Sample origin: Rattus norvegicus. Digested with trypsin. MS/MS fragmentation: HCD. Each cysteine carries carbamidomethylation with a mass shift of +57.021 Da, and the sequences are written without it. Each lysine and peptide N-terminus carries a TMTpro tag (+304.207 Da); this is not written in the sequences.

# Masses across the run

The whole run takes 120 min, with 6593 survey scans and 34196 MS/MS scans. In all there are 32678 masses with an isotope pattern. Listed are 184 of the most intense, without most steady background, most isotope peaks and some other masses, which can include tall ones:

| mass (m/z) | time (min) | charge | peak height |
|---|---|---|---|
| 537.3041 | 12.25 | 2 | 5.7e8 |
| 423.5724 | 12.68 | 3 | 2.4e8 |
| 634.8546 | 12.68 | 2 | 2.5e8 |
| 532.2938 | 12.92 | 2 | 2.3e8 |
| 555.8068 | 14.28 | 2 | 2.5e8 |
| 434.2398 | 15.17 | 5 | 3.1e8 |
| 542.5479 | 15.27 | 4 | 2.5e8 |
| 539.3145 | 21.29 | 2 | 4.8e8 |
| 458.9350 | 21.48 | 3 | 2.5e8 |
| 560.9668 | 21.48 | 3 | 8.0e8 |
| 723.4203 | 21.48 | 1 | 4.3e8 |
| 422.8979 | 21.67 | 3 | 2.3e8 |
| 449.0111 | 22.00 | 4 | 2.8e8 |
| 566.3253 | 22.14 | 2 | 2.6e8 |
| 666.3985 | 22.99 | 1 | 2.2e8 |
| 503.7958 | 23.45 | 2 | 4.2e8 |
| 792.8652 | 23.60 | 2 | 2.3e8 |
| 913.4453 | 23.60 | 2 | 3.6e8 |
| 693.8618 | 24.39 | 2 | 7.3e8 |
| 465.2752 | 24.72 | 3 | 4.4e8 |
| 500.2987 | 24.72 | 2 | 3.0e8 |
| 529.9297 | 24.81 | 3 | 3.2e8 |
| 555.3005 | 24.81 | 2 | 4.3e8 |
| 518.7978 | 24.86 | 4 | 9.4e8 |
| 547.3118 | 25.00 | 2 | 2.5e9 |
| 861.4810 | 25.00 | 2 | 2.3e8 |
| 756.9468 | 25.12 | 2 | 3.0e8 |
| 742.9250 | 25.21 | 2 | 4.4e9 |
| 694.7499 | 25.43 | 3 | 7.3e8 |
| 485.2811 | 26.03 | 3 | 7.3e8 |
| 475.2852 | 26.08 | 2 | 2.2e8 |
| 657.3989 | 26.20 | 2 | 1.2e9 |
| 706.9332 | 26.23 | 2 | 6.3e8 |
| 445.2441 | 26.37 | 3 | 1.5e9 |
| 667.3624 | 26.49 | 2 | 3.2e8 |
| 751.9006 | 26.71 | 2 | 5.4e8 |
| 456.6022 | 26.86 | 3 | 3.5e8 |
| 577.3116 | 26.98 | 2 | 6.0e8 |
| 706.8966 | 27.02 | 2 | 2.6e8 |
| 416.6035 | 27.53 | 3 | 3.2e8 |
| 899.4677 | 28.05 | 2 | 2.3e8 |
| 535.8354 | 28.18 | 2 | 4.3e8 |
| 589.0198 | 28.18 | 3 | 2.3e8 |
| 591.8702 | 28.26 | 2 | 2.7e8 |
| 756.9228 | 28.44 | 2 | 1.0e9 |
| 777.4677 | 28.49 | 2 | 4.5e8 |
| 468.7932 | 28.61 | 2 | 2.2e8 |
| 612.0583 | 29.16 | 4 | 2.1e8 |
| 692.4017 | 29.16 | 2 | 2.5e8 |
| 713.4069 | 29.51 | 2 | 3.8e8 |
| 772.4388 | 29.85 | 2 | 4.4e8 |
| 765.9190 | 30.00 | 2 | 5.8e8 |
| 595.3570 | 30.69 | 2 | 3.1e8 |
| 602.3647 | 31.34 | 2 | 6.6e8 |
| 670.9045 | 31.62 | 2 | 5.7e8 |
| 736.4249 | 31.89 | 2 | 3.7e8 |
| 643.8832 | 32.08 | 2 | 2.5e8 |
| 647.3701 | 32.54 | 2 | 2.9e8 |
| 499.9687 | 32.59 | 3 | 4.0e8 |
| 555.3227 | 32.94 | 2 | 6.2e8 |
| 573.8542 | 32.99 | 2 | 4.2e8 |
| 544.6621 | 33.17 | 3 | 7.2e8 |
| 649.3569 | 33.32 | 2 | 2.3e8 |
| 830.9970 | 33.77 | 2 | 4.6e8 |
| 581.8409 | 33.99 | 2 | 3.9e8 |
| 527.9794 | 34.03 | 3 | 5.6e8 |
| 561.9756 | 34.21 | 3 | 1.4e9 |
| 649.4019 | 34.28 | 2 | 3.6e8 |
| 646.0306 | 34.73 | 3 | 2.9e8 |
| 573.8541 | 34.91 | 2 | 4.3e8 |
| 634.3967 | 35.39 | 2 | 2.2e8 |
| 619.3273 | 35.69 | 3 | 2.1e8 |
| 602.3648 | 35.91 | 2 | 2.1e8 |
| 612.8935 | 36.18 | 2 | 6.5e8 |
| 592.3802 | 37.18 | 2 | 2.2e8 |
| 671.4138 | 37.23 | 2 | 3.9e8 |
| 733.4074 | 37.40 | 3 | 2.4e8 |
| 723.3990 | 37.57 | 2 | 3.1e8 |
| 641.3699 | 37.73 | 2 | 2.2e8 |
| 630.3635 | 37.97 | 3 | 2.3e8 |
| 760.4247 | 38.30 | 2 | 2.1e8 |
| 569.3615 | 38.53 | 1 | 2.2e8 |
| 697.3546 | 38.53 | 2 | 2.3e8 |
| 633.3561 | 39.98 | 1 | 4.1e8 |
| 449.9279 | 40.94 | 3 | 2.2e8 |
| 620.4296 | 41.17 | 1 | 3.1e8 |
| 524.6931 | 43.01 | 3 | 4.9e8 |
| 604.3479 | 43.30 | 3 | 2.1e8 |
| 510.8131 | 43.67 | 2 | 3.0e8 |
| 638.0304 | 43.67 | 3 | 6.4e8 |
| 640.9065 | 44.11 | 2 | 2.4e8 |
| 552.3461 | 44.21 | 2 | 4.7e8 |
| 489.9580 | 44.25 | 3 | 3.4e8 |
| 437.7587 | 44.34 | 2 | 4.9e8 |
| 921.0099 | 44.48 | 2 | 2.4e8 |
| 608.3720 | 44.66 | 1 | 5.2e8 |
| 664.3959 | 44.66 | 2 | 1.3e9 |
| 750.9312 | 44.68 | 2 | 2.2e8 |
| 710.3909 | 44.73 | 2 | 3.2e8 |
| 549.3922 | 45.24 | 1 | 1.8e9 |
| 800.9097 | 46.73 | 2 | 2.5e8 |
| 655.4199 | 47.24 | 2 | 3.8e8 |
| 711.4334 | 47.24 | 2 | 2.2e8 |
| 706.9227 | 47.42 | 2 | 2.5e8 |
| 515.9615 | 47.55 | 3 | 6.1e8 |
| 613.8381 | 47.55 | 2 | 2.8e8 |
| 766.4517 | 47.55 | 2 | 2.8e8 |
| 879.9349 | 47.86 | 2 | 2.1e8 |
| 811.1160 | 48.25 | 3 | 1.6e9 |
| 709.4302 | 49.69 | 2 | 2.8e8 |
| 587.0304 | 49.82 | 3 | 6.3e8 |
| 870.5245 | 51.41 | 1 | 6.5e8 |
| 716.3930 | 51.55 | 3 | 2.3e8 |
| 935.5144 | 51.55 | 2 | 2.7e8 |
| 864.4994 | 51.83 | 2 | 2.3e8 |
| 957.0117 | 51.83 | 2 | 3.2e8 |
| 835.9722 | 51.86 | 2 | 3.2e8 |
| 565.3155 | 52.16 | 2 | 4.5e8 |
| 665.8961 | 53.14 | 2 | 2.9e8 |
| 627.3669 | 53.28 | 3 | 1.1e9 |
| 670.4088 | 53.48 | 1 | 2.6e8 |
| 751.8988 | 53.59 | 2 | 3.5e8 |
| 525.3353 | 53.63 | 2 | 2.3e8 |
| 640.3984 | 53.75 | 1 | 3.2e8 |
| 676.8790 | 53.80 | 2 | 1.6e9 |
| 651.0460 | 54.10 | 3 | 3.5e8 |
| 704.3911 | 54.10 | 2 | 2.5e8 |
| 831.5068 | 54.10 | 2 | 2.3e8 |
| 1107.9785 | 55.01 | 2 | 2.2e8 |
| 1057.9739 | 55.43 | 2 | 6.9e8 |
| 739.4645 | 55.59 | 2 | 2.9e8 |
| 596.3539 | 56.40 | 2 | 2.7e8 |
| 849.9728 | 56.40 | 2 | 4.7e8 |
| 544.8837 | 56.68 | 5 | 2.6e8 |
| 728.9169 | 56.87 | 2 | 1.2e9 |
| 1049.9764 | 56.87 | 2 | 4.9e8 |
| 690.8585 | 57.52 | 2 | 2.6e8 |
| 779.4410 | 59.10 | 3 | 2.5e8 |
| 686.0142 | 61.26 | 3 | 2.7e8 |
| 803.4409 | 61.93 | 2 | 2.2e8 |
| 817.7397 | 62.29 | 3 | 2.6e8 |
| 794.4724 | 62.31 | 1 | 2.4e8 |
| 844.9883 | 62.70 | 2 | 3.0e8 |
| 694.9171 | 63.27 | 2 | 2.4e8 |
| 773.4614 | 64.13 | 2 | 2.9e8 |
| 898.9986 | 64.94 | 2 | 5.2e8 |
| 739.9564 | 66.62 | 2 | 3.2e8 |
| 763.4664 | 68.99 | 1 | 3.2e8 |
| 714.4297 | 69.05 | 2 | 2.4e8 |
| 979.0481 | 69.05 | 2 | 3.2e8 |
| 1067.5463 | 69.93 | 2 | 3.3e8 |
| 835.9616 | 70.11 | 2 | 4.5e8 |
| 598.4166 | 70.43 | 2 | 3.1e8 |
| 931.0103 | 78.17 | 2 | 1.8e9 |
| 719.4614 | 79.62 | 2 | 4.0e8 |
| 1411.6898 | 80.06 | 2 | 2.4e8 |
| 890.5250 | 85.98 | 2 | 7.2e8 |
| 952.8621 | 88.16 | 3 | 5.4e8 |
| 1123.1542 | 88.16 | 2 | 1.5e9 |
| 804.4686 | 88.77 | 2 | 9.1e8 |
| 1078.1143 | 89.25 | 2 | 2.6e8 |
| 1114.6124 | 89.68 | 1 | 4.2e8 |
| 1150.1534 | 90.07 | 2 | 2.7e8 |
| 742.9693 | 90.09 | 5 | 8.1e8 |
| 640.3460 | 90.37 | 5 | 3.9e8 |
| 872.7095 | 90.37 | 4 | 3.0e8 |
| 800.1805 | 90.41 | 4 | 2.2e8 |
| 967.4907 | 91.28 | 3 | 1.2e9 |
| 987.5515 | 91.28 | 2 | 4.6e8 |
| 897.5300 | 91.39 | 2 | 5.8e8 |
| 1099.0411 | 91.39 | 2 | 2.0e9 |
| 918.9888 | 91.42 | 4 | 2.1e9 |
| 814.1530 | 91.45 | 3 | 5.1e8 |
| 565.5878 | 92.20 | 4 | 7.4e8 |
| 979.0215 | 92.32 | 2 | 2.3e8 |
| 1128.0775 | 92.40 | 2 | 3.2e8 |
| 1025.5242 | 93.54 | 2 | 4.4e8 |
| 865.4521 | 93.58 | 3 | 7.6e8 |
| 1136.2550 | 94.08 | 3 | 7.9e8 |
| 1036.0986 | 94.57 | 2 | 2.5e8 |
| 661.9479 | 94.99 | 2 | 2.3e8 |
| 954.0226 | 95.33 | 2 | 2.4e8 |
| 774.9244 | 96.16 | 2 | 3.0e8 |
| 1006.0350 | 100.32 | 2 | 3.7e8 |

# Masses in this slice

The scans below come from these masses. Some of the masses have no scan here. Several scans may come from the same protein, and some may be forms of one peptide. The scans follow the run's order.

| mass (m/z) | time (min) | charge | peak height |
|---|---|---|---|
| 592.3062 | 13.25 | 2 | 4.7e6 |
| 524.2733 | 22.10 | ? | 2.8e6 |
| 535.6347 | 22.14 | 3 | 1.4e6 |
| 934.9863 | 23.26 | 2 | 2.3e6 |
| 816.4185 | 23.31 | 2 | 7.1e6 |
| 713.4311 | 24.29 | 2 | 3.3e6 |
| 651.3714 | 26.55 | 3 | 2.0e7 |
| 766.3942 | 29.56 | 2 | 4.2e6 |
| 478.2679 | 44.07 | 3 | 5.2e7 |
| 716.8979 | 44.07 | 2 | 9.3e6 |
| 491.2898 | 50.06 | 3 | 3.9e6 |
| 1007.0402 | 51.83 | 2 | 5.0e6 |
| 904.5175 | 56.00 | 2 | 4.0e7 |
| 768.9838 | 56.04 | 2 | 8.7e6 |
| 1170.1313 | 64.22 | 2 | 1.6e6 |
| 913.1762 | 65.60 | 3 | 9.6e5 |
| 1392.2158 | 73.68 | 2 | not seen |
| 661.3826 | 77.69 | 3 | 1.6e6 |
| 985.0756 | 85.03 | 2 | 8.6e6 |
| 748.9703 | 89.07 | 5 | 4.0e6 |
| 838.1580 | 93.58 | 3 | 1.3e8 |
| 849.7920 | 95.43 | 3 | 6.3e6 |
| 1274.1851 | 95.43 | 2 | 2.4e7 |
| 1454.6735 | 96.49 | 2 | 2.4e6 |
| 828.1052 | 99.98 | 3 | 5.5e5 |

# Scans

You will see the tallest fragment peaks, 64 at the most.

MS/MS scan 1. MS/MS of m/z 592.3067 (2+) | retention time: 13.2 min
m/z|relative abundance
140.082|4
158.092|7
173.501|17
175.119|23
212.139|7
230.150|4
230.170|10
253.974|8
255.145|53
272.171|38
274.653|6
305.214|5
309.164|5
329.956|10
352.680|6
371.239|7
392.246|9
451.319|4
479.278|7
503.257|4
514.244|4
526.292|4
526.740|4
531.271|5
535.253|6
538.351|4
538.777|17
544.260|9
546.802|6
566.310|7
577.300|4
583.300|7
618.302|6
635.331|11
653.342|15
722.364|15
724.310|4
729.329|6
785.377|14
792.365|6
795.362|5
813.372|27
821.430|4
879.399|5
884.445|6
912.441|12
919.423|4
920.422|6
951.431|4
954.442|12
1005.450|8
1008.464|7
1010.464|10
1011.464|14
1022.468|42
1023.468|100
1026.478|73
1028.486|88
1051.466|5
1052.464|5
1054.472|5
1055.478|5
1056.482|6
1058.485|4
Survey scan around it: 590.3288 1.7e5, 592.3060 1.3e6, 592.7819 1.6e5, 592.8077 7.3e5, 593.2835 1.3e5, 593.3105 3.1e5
Marked peaks: y1+ = 175.119; y2+ = 272.171; y3+ = 371.239; y4+ = 531.271; y5+ = 618.302; y7+ = 792.365; b1+ = 392.246; b2+ = 479.278; b3+ = 566.310; b4+ = 653.342; b5+ = 813.372; b6+ = 912.441; y1-NH3+ = 158.092; y2-NH3+ = 255.145; y4-NH3+ = 514.244; b4-H2O+ = 635.331; b5-H2O+ = 795.362; a5+ = 785.377; a6+ = 884.445; precursor-H2O++ = 583.300; cleaved tag = 305.214
Putative IDs:
1. SSSSCVPR - almost certain

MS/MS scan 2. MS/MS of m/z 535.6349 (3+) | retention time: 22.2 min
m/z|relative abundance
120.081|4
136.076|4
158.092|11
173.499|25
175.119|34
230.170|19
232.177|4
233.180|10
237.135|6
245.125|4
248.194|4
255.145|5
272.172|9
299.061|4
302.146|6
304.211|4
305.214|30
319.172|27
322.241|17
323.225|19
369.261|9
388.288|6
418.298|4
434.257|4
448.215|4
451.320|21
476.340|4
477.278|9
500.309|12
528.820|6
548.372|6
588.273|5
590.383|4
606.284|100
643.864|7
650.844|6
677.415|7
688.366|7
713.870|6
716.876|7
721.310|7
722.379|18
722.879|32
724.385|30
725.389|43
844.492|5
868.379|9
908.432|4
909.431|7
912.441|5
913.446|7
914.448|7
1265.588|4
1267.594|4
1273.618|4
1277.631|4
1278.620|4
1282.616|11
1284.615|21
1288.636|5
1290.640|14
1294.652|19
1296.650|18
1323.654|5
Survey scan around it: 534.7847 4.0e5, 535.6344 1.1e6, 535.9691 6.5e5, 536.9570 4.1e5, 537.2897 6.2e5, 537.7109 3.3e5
Marked peaks: y1+ = 175.119; y3+ = 319.172; y4+ = 448.215; y6+ = 606.284; y7+ = 721.310; y8+ = 868.379; b1++ = 369.261; b3++ = 500.309; b4++ = 528.820; b6++ = 643.864; y1-NH3+ = 158.092; y2-NH3+ = 245.125; y3-NH3+ = 302.146; y6-H2O+ = 588.273; F immonium = 120.081; cleaved tag = 305.214
Putative IDs:
1. KFDGTEGSR - almost certain

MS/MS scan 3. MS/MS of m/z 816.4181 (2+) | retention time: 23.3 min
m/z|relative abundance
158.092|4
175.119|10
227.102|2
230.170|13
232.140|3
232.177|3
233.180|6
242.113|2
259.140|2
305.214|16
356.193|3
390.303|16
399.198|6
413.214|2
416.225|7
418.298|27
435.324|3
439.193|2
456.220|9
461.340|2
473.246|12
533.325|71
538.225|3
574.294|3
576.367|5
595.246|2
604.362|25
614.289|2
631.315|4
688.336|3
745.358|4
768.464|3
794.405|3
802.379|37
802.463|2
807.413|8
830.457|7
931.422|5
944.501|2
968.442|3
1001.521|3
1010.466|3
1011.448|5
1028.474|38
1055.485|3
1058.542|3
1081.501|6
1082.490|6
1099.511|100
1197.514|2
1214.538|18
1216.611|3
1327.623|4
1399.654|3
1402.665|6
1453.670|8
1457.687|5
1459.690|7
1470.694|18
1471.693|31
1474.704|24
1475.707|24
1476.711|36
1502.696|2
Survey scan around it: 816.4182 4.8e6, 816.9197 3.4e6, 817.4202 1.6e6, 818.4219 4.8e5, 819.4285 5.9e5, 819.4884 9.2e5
Marked peaks: y1+ = 175.119; y2+ = 232.140; y4+ = 416.225; y5+ = 473.246; y6+ = 574.294; y7+ = 631.315; y8+ = 688.336; y9+ = 745.358; y10+ = 802.379; y11+ = 931.422; y12+ = 1028.474; y13+ = 1099.511; y14+ = 1214.538; b1+ = 418.298; b2+ = 533.325; b3+ = 604.362; b5+ = 830.457; b7+ = 944.501; b8+ = 1001.521; b9+ = 1058.542; b11+ = 1216.611; y1-NH3+ = 158.092; y4-NH3+ = 399.198; y5-NH3+ = 456.220; y7-NH3+ = 614.289; y12-H2O+ = 1010.466; y12-NH3+ = 1011.448; y13-H2O+ = 1081.501; y13-NH3+ = 1082.490; y14-NH3+ = 1197.514; a1+ = 390.303; a3+ = 576.367; a5+ = 802.463; precursor-H2O++ = 807.413; internal-PE = 227.102; internal-GPS = 242.113; cleaved tag = 305.214
Putative IDs:
1. LDAPEGGGGTGPSGR - almost certain

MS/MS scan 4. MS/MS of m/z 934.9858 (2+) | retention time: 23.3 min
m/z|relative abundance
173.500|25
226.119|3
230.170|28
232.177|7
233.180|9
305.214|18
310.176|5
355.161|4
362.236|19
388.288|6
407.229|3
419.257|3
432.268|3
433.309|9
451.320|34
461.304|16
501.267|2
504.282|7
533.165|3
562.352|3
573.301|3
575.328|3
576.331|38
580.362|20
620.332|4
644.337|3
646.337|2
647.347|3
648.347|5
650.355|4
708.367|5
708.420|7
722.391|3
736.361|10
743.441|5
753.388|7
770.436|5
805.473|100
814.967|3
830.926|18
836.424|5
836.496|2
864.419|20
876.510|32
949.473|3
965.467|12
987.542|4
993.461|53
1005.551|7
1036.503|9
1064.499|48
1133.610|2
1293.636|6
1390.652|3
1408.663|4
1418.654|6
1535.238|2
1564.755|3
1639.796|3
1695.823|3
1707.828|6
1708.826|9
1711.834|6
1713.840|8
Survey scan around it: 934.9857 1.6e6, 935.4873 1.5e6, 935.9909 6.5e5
Marked peaks: y1+ = 451.320; y2+ = 580.362; y3+ = 708.420; y4+ = 805.473; y5+ = 876.510; y6+ = 1005.551; y7+ = 1133.610; y8+ = 1293.636; y9+ = 1408.663; b1+ = 362.236; b2+ = 461.304; b3+ = 576.331; b4+ = 736.361; b5+ = 864.419; b6+ = 993.461; b7+ = 1064.499; b10+ = 1418.654; y2-H2O+ = 562.352; y6-H2O+ = 987.542; y9-H2O+ = 1390.652; a2+ = 433.309; a4+ = 708.367; a5+ = 836.424; a6+ = 965.467; a7+ = 1036.503; internal-PQ = 226.119; internal-PQE = 355.161; internal-DCQE = 533.165; cleaved tag = 305.214
Putative IDs:
1. GVDCQEAPQEK - almost certain

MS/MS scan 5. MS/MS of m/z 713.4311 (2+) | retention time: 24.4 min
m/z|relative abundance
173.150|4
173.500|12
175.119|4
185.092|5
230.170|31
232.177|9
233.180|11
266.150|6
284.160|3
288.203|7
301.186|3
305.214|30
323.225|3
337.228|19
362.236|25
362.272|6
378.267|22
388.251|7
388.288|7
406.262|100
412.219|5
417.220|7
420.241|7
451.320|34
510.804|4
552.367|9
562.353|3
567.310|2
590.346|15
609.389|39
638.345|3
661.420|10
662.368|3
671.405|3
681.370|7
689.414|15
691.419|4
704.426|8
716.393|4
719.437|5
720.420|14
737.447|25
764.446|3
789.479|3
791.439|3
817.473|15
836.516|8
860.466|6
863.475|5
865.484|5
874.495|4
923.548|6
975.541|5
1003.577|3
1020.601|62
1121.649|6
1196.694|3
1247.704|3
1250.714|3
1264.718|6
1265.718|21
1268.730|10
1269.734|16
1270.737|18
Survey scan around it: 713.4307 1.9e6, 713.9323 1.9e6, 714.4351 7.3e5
Marked peaks: y1+ = 451.320; y2+ = 552.367; y3+ = 609.389; y4+ = 737.447; y5+ = 836.516; y6+ = 923.548; y7+ = 1020.601; y7++ = 510.804; b1+ = 406.262; b3+ = 590.346; b4+ = 689.414; b5+ = 817.473; b6+ = 874.495; b7+ = 975.541; y4-H2O+ = 719.437; y4-NH3+ = 720.420; y7-NH3+ = 1003.577; b4-H2O+ = 671.405; a1+ = 378.267; a3+ = 562.353; a4+ = 661.420; a5+ = 789.479; precursor-H2O++ = 704.426; internal-PS = 185.092; internal-PSV-H2O = 266.150; internal-PSV = 284.160; internal-PSVQ = 412.219; cleaved tag = 305.214
Putative IDs:
1. TPSVQGTK - almost certain

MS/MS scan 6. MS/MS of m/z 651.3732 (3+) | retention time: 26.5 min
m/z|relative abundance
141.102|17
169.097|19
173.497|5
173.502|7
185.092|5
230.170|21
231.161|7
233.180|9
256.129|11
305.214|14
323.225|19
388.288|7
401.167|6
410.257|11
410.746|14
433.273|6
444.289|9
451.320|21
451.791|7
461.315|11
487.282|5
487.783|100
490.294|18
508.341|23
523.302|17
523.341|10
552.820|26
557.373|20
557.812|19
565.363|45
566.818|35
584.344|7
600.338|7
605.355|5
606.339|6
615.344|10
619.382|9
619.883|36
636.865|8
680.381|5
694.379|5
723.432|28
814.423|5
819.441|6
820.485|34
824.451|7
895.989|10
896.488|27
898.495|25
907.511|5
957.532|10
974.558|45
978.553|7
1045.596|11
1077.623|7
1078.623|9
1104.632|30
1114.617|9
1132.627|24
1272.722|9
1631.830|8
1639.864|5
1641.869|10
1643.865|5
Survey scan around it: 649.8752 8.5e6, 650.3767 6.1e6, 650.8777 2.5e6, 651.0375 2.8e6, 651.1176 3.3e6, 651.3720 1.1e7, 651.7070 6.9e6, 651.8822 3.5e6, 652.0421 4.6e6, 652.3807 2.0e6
Marked peaks: y1+ = 451.320; y2+ = 508.341; y3+ = 565.363; y5+ = 723.432; y6+ = 820.485; y6++ = 410.746; y7+ = 907.511; y8+ = 978.553; b1+ = 461.315; b1++ = 231.161; b6+ = 974.558; b6++ = 487.783; b7+ = 1045.596; b7++ = 523.302; b8+ = 1132.627; b8++ = 566.818; b9++ = 615.344; b11++ = 694.379; b2-NH3+ = 557.373; b6-NH3+ = 957.532; b8-H2O+ = 1114.617; b8-H2O++ = 557.812; b9-H2O++ = 606.339; a8+ = 1104.632; internal-PA-CO = 141.102; internal-PA = 169.097; internal-PS = 185.092; internal-ASP = 256.129; internal-PSTD = 401.167; cleaved tag = 305.214
Putative IDs:
1. RLPSTDASPASGGK - almost certain

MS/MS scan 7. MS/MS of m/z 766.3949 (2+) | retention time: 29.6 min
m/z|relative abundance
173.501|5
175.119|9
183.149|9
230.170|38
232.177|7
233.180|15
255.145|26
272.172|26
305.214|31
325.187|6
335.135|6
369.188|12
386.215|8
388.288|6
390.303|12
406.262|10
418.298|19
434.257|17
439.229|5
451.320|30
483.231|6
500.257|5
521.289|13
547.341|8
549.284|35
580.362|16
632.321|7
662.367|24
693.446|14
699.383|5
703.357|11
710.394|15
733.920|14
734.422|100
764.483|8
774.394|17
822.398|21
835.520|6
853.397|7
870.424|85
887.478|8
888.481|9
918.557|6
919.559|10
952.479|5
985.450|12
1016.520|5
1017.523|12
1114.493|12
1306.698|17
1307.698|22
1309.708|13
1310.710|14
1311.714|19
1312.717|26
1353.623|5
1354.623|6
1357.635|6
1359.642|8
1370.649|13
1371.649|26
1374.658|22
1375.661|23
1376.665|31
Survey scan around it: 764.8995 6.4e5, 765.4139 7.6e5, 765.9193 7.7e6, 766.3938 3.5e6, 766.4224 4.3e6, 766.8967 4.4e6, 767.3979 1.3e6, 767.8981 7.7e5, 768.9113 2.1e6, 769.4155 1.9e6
Marked peaks: y1+ = 175.119; y2+ = 272.172; y3+ = 386.215; y4+ = 500.257; y6+ = 710.394; y7+ = 870.424; y8+ = 985.450; y9+ = 1114.493; b1+ = 418.298; b2+ = 547.341; b3+ = 662.367; b4+ = 822.398; y2-NH3+ = 255.145; y3-NH3+ = 369.188; y4-NH3+ = 483.231; y7-NH3+ = 853.397; a1+ = 390.303; internal-PIN = 325.187; internal-PINN = 439.229; cleaved tag = 305.214
Putative IDs:
1. IEDCPINNPR - almost certain

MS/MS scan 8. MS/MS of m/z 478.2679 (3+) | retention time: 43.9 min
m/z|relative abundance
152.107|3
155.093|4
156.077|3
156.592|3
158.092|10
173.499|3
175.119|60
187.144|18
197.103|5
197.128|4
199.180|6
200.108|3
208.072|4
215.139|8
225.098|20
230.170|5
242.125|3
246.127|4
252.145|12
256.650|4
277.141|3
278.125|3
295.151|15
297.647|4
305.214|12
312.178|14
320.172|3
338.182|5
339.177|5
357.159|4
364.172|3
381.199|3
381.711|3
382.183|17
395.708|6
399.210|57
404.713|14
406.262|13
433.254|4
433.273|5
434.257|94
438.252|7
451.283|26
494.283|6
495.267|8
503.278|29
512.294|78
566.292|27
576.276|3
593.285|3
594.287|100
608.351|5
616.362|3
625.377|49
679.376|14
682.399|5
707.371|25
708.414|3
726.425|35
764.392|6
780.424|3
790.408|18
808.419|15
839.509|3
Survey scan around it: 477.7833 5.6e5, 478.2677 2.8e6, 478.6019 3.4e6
Marked peaks: y1+ = 175.119; y2+ = 312.178; y2++ = 156.592; y3+ = 399.210; y3++ = 200.108; y4+ = 512.294; y4++ = 256.650; y5+ = 625.377; y6+ = 726.425; y7+ = 839.509; b1+ = 434.257; b2+ = 594.287; b3+ = 707.371; b4+ = 808.419; y1-NH3+ = 158.092; y2-NH3+ = 295.151; y3-H2O+ = 381.199; y3-NH3+ = 382.183; y4-H2O+ = 494.283; y4-NH3+ = 495.267; y5-NH3+ = 608.351; y6-H2O+ = 708.414; b2-H2O+ = 576.276; b4-H2O+ = 790.408; a1+ = 406.262; a2+ = 566.292; a3+ = 679.376; a4+ = 780.424; internal-LT-CO = 187.144; internal-SH-CO = 197.103; internal-LT-H2O = 197.128; internal-LT = 215.139; internal-SH = 225.098; internal-LSH-H2O = 320.172; internal-LSH = 338.182; cleaved tag = 305.214
Putative IDs:
1. ECLTLLSHR - almost certain

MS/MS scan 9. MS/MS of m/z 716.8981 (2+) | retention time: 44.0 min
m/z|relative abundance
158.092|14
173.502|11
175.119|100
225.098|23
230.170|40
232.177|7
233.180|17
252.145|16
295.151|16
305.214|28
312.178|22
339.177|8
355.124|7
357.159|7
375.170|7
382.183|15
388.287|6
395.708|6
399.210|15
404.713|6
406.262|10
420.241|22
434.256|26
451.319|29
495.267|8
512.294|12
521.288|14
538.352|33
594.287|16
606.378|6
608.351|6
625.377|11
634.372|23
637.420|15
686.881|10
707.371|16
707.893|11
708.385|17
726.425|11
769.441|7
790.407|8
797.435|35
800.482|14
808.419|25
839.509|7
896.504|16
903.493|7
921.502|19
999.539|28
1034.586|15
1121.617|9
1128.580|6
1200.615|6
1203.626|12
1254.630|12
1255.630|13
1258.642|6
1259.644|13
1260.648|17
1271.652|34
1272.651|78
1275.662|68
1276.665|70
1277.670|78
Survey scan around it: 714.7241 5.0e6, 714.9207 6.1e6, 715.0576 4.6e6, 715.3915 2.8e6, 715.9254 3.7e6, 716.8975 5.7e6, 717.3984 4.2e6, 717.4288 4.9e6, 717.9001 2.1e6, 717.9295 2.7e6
Same neutral mass as scan 8, in a different charge state and at about the same time. Shared peaks include that scan's b4+, y1+, y2+, y3+, y4+, y5+, y6+ and y7+.
Marked peaks: y1+ = 175.119; y2+ = 312.178; y3+ = 399.210; y4+ = 512.294; y5+ = 625.377; y6+ = 726.425; y7+ = 839.509; y8+ = 999.539; b1+ = 434.256; b2+ = 594.287; b3+ = 707.371; b4+ = 808.419; b5+ = 921.502; b6+ = 1034.586; b7+ = 1121.617; y1-NH3+ = 158.092; y2-NH3+ = 295.151; y3-NH3+ = 382.183; y4-NH3+ = 495.267; y5-NH3+ = 608.351; b4-H2O+ = 790.407; b5-H2O+ = 903.493; a1+ = 406.262; precursor-H2O++ = 707.893; precursor-NH3++ = 708.385; internal-CLT-H2O = 357.159; internal-CLT = 375.170; cleaved tag = 305.214
Putative IDs:
1. ECLTLLSHR - almost certain

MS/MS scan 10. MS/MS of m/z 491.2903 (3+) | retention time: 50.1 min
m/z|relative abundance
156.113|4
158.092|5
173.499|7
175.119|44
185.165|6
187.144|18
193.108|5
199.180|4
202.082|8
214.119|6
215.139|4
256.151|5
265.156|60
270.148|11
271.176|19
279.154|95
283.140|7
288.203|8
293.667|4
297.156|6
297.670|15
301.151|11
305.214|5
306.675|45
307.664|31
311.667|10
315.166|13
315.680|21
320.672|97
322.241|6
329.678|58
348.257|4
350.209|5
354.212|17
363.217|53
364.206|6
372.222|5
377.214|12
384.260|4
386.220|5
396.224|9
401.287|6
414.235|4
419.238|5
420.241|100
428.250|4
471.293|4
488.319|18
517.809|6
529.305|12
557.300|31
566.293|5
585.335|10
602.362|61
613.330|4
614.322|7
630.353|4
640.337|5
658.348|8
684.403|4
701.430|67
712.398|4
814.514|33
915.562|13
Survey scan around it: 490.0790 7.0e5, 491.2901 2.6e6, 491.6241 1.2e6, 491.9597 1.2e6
Marked peaks: y1+ = 175.119; y2+ = 288.203; y3+ = 401.287; y4+ = 488.319; y5+ = 602.362; y6+ = 701.430; y7+ = 814.514; y8+ = 915.562; b1+ = 420.241; b2+ = 557.300; b2++ = 279.154; b3+ = 658.348; b3++ = 329.678; b4++ = 386.220; y1-NH3+ = 158.092; y2-NH3+ = 271.176; y3-NH3+ = 384.260; y4-NH3+ = 471.293; y5-NH3+ = 585.335; y6-NH3+ = 684.403; y9-H2O++ = 517.809; b2-H2O++ = 270.148; b3-H2O+ = 640.337; b3-H2O++ = 320.672; b4-H2O++ = 377.214; a2+ = 529.305; a3+ = 630.353; internal-TL-CO = 187.144; internal-NS = 202.082; internal-VN = 214.119; internal-TL = 215.139; internal-VNS-H2O = 283.140; internal-NSL-H2O = 297.156; internal-VNS = 301.151; internal-NSL = 315.166; internal-LVNS = 414.235; internal-TLVN = 428.250; cleaved tag = 305.214
Putative IDs:
1. DHTLVNSLIR - almost certain

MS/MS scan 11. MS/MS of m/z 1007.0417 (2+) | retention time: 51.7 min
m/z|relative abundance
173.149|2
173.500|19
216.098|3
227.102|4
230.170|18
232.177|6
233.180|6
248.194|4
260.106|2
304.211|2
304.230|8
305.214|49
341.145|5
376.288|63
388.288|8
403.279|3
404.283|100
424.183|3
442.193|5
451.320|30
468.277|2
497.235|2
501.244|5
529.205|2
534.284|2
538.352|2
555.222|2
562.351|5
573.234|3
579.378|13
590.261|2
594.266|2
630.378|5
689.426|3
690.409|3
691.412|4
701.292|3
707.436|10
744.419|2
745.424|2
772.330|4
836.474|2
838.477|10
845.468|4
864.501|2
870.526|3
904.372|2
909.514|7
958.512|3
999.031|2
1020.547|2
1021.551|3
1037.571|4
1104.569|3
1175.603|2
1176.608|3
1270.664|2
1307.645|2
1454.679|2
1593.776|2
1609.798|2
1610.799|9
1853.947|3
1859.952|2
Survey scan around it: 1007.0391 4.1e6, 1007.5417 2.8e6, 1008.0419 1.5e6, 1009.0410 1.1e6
Marked peaks: y1+ = 451.320; y2+ = 579.378; y3+ = 707.436; y4+ = 838.477; y5+ = 909.514; y6+ = 1037.571; y11+ = 1609.798; b1+ = 404.283; b3+ = 630.378; b4+ = 744.419; b5+ = 845.468; b7+ = 1104.569; b8+ = 1175.603; y2-NH3+ = 562.351; y3-H2O+ = 689.426; y3-NH3+ = 690.409; y6-NH3+ = 1020.547; a1+ = 376.288; internal-NT = 216.098; internal-PE = 227.102; internal-MQ = 260.106; internal-PEN = 341.145; internal-PENT = 442.193; internal-PENTM = 573.234; internal-PENTMQ = 701.292; cleaved tag = 305.214; y6-NH3+ M+1 = 1021.551; b8+ M+1 = 1176.608
Putative IDs:
1. VPENTMQAMQQK - almost certain

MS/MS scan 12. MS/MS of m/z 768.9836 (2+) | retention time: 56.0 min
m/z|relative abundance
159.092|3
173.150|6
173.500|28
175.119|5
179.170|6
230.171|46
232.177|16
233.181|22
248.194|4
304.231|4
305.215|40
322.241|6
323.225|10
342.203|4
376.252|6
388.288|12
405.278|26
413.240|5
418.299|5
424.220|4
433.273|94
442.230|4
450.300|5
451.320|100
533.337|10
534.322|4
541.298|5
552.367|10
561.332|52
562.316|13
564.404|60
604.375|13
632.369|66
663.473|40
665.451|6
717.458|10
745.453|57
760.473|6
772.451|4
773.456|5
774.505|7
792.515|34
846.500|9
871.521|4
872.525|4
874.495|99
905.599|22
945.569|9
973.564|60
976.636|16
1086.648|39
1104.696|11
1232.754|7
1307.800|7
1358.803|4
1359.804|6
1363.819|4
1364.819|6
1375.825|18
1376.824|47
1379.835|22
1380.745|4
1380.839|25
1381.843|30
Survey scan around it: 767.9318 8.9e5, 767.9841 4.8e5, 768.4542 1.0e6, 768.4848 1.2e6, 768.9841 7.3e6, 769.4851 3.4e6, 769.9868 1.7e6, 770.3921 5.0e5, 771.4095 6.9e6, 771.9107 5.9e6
Marked peaks: y1+ = 451.320; y2+ = 564.404; y3+ = 663.473; y4+ = 792.515; y5+ = 905.599; y6+ = 976.636; y7+ = 1104.696; b1+ = 433.273; b2+ = 561.332; b3+ = 632.369; b4+ = 745.453; b5+ = 874.495; b6+ = 973.564; b7+ = 1086.648; y4-H2O+ = 774.505; a1+ = 405.278; a2+ = 533.337; a3+ = 604.375; a4+ = 717.458; a5+ = 846.500; a6+ = 945.569; precursor-NH3++ = 760.473; internal-LEV = 342.203; internal-ALEV = 413.240; internal-QALE = 442.230; cleaved tag = 305.215
Putative IDs:
1. QQALEVIK - almost certain

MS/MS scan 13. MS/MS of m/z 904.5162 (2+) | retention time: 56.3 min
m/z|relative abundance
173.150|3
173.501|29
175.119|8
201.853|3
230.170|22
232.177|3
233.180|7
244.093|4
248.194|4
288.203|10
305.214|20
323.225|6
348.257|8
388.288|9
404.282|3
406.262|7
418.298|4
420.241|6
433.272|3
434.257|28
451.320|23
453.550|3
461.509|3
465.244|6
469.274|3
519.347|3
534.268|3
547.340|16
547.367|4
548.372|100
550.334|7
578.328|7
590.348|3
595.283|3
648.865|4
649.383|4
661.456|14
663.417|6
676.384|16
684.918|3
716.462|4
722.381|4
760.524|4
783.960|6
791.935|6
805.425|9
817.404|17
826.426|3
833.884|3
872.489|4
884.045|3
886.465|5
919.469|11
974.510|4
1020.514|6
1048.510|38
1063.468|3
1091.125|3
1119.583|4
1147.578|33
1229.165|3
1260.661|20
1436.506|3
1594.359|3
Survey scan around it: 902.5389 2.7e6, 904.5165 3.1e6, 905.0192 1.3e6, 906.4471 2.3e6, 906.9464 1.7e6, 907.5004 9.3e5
Marked peaks: y1+ = 451.320; y2+ = 548.372; y3+ = 661.456; y4+ = 760.524; b1+ = 434.257; b2+ = 547.340; b3+ = 676.384; b4+ = 805.425; b5+ = 919.469; b6+ = 1048.510; b7+ = 1147.578; b8+ = 1260.661; a1+ = 406.262; a2+ = 519.347; a6+ = 1020.514; a7+ = 1119.583; internal-EN = 244.093; cleaved tag = 305.214
Putative IDs:
1. ELEENEVIPK - almost certain

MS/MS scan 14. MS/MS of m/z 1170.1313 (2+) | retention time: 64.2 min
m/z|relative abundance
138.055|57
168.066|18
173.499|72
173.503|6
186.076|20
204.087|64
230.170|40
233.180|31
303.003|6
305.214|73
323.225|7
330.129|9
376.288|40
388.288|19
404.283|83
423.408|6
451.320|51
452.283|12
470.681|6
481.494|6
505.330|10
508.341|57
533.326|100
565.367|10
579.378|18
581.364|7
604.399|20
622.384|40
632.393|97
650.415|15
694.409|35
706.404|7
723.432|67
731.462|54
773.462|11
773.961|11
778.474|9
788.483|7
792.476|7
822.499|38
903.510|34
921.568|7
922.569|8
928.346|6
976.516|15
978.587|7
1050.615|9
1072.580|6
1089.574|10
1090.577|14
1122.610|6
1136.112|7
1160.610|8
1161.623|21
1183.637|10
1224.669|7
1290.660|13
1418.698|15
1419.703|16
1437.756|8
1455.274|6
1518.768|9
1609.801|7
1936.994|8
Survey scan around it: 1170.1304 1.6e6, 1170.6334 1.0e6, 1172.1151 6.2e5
Marked peaks: y1+ = 451.320; y2+ = 508.341; y3+ = 622.384; y4+ = 723.432; y5+ = 822.499; y6+ = 921.568; y7+ = 1050.615; b1+ = 404.283; b2+ = 533.326; b3+ = 632.393; b4+ = 731.462; b5+ = 788.483; b6+ = 903.510; b8+ = 1089.574; b9+ = 1160.610; b11+ = 1418.698; y4-NH3+ = 706.404; a1+ = 376.288; a2+ = 505.330; a3+ = 604.399; precursor-NH3++ = 1161.623; internal-EAE = 330.129; cleaved tag = 305.214; y6+ M+1 = 922.569; b11+ M+1 = 1419.703
Putative IDs:
1. VEVVGDGEAEEVVTNGK - almost certain

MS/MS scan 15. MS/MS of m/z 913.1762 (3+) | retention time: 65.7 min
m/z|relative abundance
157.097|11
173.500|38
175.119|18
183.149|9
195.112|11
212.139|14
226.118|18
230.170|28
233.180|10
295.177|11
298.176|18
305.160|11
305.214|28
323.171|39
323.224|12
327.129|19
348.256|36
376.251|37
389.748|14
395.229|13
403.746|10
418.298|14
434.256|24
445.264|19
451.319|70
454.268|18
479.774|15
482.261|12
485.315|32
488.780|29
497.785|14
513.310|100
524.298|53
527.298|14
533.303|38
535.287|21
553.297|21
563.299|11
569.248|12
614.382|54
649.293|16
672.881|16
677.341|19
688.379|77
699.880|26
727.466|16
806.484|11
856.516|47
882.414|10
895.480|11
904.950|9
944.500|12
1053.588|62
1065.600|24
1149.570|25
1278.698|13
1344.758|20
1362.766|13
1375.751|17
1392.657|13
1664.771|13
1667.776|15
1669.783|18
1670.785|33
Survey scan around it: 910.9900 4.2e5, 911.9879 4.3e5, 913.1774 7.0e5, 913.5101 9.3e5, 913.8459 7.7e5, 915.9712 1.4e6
Marked peaks: y1+ = 451.319; y2+ = 614.382; y3+ = 727.466; y6+ = 1053.588; y6++ = 527.298; y8+ = 1278.698; y9+ = 1375.751; y9++ = 688.379; b1+ = 376.251; b2+ = 513.310; b5+ = 806.484; b5++ = 403.746; b6++ = 454.268; b7++ = 497.785; b8+ = 1065.600; b8++ = 533.303; b11+ = 1362.766; b6-H2O++ = 445.264; b7-H2O++ = 488.780; b8-H2O++ = 524.298; b11-H2O+ = 1344.758; b11-H2O++ = 672.881; a1+ = 348.256; a2+ = 485.315; internal-PP = 195.112; internal-PQ = 226.118; internal-PVT = 298.176; internal-PPQ = 323.171; internal-PND = 327.129; internal-PPVT = 395.229; internal-PPVTS = 482.261; internal-PPVTSA = 553.297; internal-PPQPND = 649.293; cleaved tag = 305.214
Putative IDs:
1. AHPPVTSAPLSPPQPNDLYK - almost certain

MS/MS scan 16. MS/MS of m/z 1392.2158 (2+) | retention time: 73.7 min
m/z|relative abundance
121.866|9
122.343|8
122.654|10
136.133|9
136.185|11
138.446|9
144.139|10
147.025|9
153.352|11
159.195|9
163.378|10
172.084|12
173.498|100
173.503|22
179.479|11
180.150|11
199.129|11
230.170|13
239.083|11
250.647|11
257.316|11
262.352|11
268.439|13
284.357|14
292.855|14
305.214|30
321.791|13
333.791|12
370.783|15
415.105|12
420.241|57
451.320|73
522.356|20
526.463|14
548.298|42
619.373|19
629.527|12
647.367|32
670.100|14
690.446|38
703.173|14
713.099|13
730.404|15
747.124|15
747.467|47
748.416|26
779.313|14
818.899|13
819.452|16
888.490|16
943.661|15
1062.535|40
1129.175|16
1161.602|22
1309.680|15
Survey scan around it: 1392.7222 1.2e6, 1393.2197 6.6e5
Marked peaks: y1+ = 451.320; y2+ = 522.356; y4+ = 690.446; y5+ = 747.467; b1+ = 420.241; b2+ = 548.298; b3+ = 647.367; b4+ = 748.416; b5+ = 819.452; b7+ = 1062.535; b8+ = 1161.602; b4-H2O+ = 730.404; a3+ = 619.373; cleaved tag = 305.214
Putative IDs:
1. DQVTAQDVFQDNIEEGPAAK - almost certain

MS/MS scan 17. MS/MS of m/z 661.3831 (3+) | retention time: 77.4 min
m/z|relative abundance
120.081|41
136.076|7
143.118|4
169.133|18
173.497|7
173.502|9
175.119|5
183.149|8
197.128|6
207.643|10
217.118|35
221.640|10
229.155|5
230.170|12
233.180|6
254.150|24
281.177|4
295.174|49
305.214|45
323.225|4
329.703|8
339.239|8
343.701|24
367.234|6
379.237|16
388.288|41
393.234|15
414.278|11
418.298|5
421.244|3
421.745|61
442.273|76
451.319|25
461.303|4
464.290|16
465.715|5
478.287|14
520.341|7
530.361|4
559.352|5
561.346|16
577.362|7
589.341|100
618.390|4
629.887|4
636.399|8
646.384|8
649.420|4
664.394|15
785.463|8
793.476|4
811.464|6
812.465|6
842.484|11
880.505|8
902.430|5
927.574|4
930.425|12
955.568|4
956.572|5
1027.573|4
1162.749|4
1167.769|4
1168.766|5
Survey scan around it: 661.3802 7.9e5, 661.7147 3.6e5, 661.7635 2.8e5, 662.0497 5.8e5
Marked peaks: y2+ = 217.118; y3+ = 649.420; y5+ = 793.476; y6+ = 880.505; y7+ = 1027.573; b1+ = 442.273; b1++ = 221.640; b2+ = 589.341; b2++ = 295.174; b3++ = 343.701; b4+ = 785.463; b4++ = 393.234; b5+ = 842.484; b5++ = 421.745; b6+ = 955.568; b6++ = 478.287; a1+ = 414.278; a2+ = 561.346; a6+ = 927.574; internal-PV-CO = 169.133; internal-PV = 197.128; internal-PVG = 254.150; internal-PVGL = 367.234; internal-SK = 520.341; internal-KP = 530.361; internal-GSK-H2O = 559.352; internal-GSK = 577.362; internal-SGSK = 664.394; F immonium = 120.081; cleaved tag = 305.214
Putative IDs:
1. HFPVGLFSGSKPT - almost certain

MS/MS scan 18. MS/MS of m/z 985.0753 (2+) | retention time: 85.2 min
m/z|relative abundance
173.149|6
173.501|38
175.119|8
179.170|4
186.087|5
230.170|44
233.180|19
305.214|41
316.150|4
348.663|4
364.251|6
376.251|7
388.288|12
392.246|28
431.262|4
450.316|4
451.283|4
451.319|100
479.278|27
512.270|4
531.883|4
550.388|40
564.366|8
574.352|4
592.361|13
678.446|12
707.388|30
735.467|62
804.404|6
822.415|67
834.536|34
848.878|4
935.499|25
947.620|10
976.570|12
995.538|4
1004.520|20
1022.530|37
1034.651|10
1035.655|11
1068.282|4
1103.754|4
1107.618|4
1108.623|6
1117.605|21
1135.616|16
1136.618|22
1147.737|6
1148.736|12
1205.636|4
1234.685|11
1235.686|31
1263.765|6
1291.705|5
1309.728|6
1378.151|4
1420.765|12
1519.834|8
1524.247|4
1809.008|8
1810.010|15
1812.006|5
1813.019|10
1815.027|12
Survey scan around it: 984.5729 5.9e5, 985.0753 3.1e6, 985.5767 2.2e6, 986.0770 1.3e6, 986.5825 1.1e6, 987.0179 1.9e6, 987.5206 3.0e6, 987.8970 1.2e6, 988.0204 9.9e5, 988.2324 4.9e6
Marked peaks: y1+ = 451.319; y2+ = 550.388; y3+ = 678.446; y4+ = 735.467; y5+ = 834.536; y6+ = 947.620; y7+ = 1034.651; y8+ = 1147.737; b1+ = 392.246; b2+ = 479.278; b3+ = 592.361; b4+ = 707.388; b5+ = 822.415; b6+ = 935.499; b7+ = 1022.530; b8+ = 1135.616; b9+ = 1234.685; b10+ = 1291.705; b3-H2O+ = 574.352; b5-H2O+ = 804.404; b7-H2O+ = 1004.520; b8-H2O+ = 1117.605; a1+ = 364.251; a2+ = 451.283; a3+ = 564.366; a8+ = 1107.618; precursor-NH3++ = 976.570; internal-GQ = 186.087; internal-SLD = 316.150; cleaved tag = 305.214; y7+ M+1 = 1035.655; a8+ M+1 = 1108.623; b8+ M+1 = 1136.618
Putative IDs:
1. SSLDDLSIVGQVK - almost certain

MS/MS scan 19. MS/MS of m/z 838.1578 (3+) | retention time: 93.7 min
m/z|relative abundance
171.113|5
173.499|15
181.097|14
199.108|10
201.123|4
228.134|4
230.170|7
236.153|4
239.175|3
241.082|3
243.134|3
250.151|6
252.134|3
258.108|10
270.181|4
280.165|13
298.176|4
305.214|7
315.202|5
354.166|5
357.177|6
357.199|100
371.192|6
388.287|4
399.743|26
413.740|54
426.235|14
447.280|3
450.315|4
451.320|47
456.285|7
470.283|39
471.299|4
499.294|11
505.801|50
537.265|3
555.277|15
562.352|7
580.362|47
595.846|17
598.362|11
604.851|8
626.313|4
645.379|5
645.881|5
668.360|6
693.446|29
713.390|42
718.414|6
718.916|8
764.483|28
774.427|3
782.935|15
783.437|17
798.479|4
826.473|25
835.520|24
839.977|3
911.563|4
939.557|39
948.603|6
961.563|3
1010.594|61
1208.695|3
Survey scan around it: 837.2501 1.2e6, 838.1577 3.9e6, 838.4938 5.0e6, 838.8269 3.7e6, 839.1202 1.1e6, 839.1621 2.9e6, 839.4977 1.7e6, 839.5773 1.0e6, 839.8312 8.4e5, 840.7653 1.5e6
Marked peaks: y1+ = 451.320; y2+ = 580.362; y3+ = 693.446; y4+ = 764.483; y5+ = 835.520; y6+ = 948.603; b2+ = 499.294; b2++ = 250.151; b3+ = 598.362; b4+ = 713.390; b4++ = 357.199; b5+ = 826.473; b5++ = 413.740; b6+ = 939.557; b6++ = 470.283; b7+ = 1010.594; b7++ = 505.801; b9+ = 1208.695; b9++ = 604.851; b11++ = 718.414; b12++ = 782.935; y2-H2O+ = 562.352; b9-H2O++ = 595.846; b10-H2O++ = 645.379; b12-NH3++ = 774.427; a2+ = 471.299; a5+ = 798.479; a6+ = 911.563; internal-PT-CO = 171.113; internal-PT-H2O = 181.097; internal-PT = 199.108; internal-TV = 201.123; internal-VQ = 228.134; internal-EL = 243.134; internal-QE = 258.108; internal-PTV-H2O = 280.165; internal-PTV = 298.176; internal-VQE = 357.177; internal-QEL = 371.192; internal-PTVQ = 426.235; internal-PTVQE = 555.277; internal-PTVQEL = 668.360; cleaved tag = 305.214; b10-H2O++ M+1 = 645.881; b11++ M+1 = 718.916; b12++ M+1 = 783.437
Putative IDs:
1. GHVDILAPTVQELAALEK - almost certain

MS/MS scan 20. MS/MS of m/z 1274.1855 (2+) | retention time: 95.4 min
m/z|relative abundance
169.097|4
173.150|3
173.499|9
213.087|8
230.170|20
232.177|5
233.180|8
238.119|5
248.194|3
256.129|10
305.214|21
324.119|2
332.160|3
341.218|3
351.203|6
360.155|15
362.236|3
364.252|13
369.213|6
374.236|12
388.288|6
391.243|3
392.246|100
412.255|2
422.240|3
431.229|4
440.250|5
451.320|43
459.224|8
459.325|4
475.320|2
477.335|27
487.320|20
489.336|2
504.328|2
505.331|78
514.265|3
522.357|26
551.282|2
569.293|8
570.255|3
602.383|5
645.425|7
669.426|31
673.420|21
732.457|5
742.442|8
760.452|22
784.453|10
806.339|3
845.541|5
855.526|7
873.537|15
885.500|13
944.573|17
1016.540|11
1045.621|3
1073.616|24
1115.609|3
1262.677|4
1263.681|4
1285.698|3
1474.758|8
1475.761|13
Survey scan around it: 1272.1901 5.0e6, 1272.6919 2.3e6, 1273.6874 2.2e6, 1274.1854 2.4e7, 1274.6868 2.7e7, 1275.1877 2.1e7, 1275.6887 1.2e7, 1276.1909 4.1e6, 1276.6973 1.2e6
Marked peaks: y1+ = 451.320; y2+ = 522.357; y3+ = 669.426; y4+ = 784.453; y5+ = 885.500; y6+ = 1016.540; y7+ = 1115.609; y8+ = 1262.677; y10+ = 1474.758; b1+ = 392.246; b2+ = 505.331; b3+ = 602.383; b4+ = 673.420; b5+ = 760.452; b6+ = 873.537; b7+ = 944.573; b8+ = 1073.616; b10+ = 1285.698; b2-H2O+ = 487.320; b5-H2O+ = 742.442; b6-H2O+ = 855.526; a1+ = 364.252; a2+ = 477.335; a4+ = 645.425; a5+ = 732.457; a6+ = 845.541; a8+ = 1045.621; internal-PA = 169.097; internal-PD = 213.087; internal-PAS-H2O = 238.119; internal-PAS = 256.129; internal-PDF = 360.155; internal-LPAS = 369.213; internal-PASLA = 440.250; internal-PDFV = 459.224; internal-PASLAE = 569.293; cleaved tag = 305.214; y8+ M+1 = 1263.681; y10+ M+1 = 1475.761
Putative IDs:
1. SLPASLAEPDFVMTDFAK - almost certain

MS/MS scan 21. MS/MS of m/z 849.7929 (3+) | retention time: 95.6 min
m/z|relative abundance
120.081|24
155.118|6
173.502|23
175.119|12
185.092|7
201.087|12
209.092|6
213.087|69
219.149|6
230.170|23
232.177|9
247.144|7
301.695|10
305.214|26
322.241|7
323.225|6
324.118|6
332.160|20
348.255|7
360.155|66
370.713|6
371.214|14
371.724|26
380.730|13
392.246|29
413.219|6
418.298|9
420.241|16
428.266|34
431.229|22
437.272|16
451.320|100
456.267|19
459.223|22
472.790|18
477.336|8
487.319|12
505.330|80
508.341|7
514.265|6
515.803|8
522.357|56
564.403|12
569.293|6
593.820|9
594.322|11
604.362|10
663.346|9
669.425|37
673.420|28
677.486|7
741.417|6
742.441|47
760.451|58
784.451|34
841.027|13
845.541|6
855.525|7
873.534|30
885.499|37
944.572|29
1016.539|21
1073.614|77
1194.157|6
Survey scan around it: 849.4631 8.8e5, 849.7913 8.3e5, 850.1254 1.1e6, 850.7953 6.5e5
Same neutral mass as scan 20, in a different charge state and at about the same time. Recurring here: scan 20's b7+, b8+, y1+, y2+, y3+, y4+, y5+ and y6+.
Marked peaks: y1+ = 451.320; y2+ = 522.357; y3+ = 669.425; y4+ = 784.451; y5+ = 885.499; y6+ = 1016.539; b1+ = 392.246; b2+ = 505.330; b4+ = 673.420; b5+ = 760.451; b6+ = 873.534; b7+ = 944.572; b8+ = 1073.614; b2-H2O+ = 487.319; b5-H2O+ = 742.441; b6-H2O+ = 855.525; a2+ = 477.336; a6+ = 845.541; internal-PD-CO = 185.092; internal-AE = 201.087; internal-PD = 213.087; internal-FV-CO = 219.149; internal-FV = 247.144; internal-PDF = 360.155; internal-PDFV = 459.223; internal-PASLAE = 569.293; F immonium = 120.081; cleaved tag = 305.214
Putative IDs:
1. SLPASLAEPDFVMTDFAK - almost certain

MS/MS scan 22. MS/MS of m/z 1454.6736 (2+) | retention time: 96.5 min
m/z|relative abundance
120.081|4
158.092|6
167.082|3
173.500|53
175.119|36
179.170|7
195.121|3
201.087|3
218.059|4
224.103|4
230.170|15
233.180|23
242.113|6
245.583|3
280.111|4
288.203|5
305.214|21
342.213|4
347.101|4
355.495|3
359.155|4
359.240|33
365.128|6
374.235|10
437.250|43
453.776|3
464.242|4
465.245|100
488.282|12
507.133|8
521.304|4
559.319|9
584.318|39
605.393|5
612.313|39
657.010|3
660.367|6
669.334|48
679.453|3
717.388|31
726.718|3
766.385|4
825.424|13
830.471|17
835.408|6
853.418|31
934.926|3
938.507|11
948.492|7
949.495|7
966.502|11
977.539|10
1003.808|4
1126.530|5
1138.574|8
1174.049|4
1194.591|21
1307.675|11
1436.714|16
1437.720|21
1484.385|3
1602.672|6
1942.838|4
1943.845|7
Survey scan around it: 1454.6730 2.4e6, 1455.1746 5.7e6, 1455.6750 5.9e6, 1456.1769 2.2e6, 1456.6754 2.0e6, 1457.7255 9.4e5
Marked peaks: y1+ = 175.119; y2+ = 288.203; y3+ = 359.240; y4+ = 488.282; y5+ = 559.319; y6+ = 660.367; y7+ = 717.388; y8+ = 830.471; y9+ = 977.539; y11+ = 1194.591; y12+ = 1307.675; y13+ = 1436.714; y17+ = 1942.838; b1+ = 465.245; b2+ = 612.313; b3+ = 669.334; b4+ = 766.385; b5+ = 853.418; b6+ = 966.502; b7+ = 1126.530; y1-NH3+ = 158.092; y3-NH3+ = 342.213; b5-H2O+ = 835.408; b6-H2O+ = 948.492; a1+ = 437.250; a2+ = 584.318; a5+ = 825.424; a6+ = 938.507; internal-AE = 201.087; internal-GC = 218.059; internal-GPS-H2O = 224.103; internal-GPS = 242.113; internal-CAD = 347.101; internal-GTAE = 359.155; internal-GCF = 365.128; internal-CCAD = 507.133; F immonium = 120.081; cleaved tag = 305.214; b6-H2O+ M+1 = 949.495; y13+ M+1 = 1437.720; y17+ M+1 = 1943.845
Putative IDs:
1. CFGPSICCADELGCFLGTAEALR - almost certain

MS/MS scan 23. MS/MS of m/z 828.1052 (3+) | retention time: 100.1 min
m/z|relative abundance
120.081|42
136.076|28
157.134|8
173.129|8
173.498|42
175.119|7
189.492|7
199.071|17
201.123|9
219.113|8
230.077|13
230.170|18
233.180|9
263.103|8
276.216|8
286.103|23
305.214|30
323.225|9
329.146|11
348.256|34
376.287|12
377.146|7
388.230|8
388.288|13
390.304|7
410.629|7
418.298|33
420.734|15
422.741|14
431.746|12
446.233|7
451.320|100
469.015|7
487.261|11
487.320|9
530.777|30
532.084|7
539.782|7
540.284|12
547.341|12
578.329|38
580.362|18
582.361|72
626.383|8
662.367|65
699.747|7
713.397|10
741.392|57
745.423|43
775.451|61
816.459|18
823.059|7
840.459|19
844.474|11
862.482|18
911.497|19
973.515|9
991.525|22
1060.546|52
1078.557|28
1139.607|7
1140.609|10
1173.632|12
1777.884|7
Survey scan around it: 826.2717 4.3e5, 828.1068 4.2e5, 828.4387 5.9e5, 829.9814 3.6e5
Marked peaks: y1+ = 451.320; y2+ = 582.361; y3+ = 745.423; y4+ = 816.459; y6++ = 539.782; b1+ = 418.298; b2+ = 547.341; b3+ = 662.367; b4+ = 775.451; b5+ = 862.482; b6+ = 991.525; b7+ = 1078.557; y6-H2O++ = 530.777; b5-H2O+ = 844.474; b6-H2O+ = 973.515; b7-H2O+ = 1060.546; b8-H2O+ = 1173.632; a1+ = 390.304; internal-LS-CO = 173.129; internal-LS = 201.123; internal-FA = 219.113; internal-ND = 230.077; internal-DF = 263.103; internal-VND = 329.146; internal-NDF = 377.146; F immonium = 120.081; Y immonium = 136.076; cleaved tag = 305.214
Putative IDs:
1. LEDLSESIVNDFAYMK - almost certain

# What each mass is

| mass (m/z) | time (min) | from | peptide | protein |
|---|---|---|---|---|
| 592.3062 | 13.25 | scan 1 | SSSSCVPR | Pacs1 |
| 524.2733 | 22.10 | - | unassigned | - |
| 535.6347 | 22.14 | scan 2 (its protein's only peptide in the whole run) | KFDGTEGSR | Larp1 (rests on one peptide) |
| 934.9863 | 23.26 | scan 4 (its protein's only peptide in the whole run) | GVDCQEAPQEK | Atrx (rests on one peptide) |
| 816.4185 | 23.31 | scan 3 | LDAPEGGGGTGPSGR | Pcdh7 |
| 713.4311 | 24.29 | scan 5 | TPSVQGTK | Apc |
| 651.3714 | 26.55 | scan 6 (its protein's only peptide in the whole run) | RLPSTDASPASGGK | Rab22a (rests on one peptide) |
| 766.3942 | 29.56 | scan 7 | IEDCPINNPR | Apc |
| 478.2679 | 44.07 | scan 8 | ECLTLLSHR | Mtx1 |
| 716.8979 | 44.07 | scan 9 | ECLTLLSHR | Mtx1 |
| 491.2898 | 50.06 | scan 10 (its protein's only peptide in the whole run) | DHTLVNSLIR | Dennd5a (rests on one peptide) |
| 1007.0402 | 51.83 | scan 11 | VPENTMQAMQQK | Actn1 |
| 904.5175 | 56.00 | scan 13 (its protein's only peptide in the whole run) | ELEENEVIPK | Sdc4 (rests on one peptide) |
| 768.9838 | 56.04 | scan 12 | QQALEVIK | Sbds |
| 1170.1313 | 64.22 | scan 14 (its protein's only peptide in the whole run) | VEVVGDGEAEEVVTNGK | Padi2 (rests on one peptide) |
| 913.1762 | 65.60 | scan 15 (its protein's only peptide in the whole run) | AHPPVTSAPLSPPQPNDLYK | Amot (rests on one peptide) |
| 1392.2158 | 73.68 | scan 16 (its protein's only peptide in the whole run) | DQVTAQDVFQDNIEEGPAAK | Xrcc5 (rests on one peptide) |
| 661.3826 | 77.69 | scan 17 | HFPVGLFSGSKPT | Pacs1 |
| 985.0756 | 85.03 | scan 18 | SSLDDLSIVGQVK | Abhd6 |
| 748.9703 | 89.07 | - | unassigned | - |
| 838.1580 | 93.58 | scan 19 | GHVDILAPTVQELAALEK | Ddx1 |
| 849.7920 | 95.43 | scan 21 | SLPASLAEPDFVMTDFAK | Uba1 |
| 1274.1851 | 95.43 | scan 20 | SLPASLAEPDFVMTDFAK | Uba1 |
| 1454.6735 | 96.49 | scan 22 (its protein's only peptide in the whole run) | CFGPSICCADELGCFLGTAEALR | Avp (rests on one peptide) |
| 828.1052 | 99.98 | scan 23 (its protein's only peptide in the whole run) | LEDLSESIVNDFAYMK | Tmed10 (rests on one peptide) |

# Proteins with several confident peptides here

- Scans 1 and 17: 2 peptides of Phosphofurin acidic cluster sorting protein 1 (Pacs1, O88588). These scans cover residues 110-117 and 949-961 of its 961 residues.
- Scans 5 and 7: 2 peptides of Adenomatous polyposis coli protein (Apc, P70478). These scans cover residues 1198-1205 and 2661-2670 of its 2842 residues.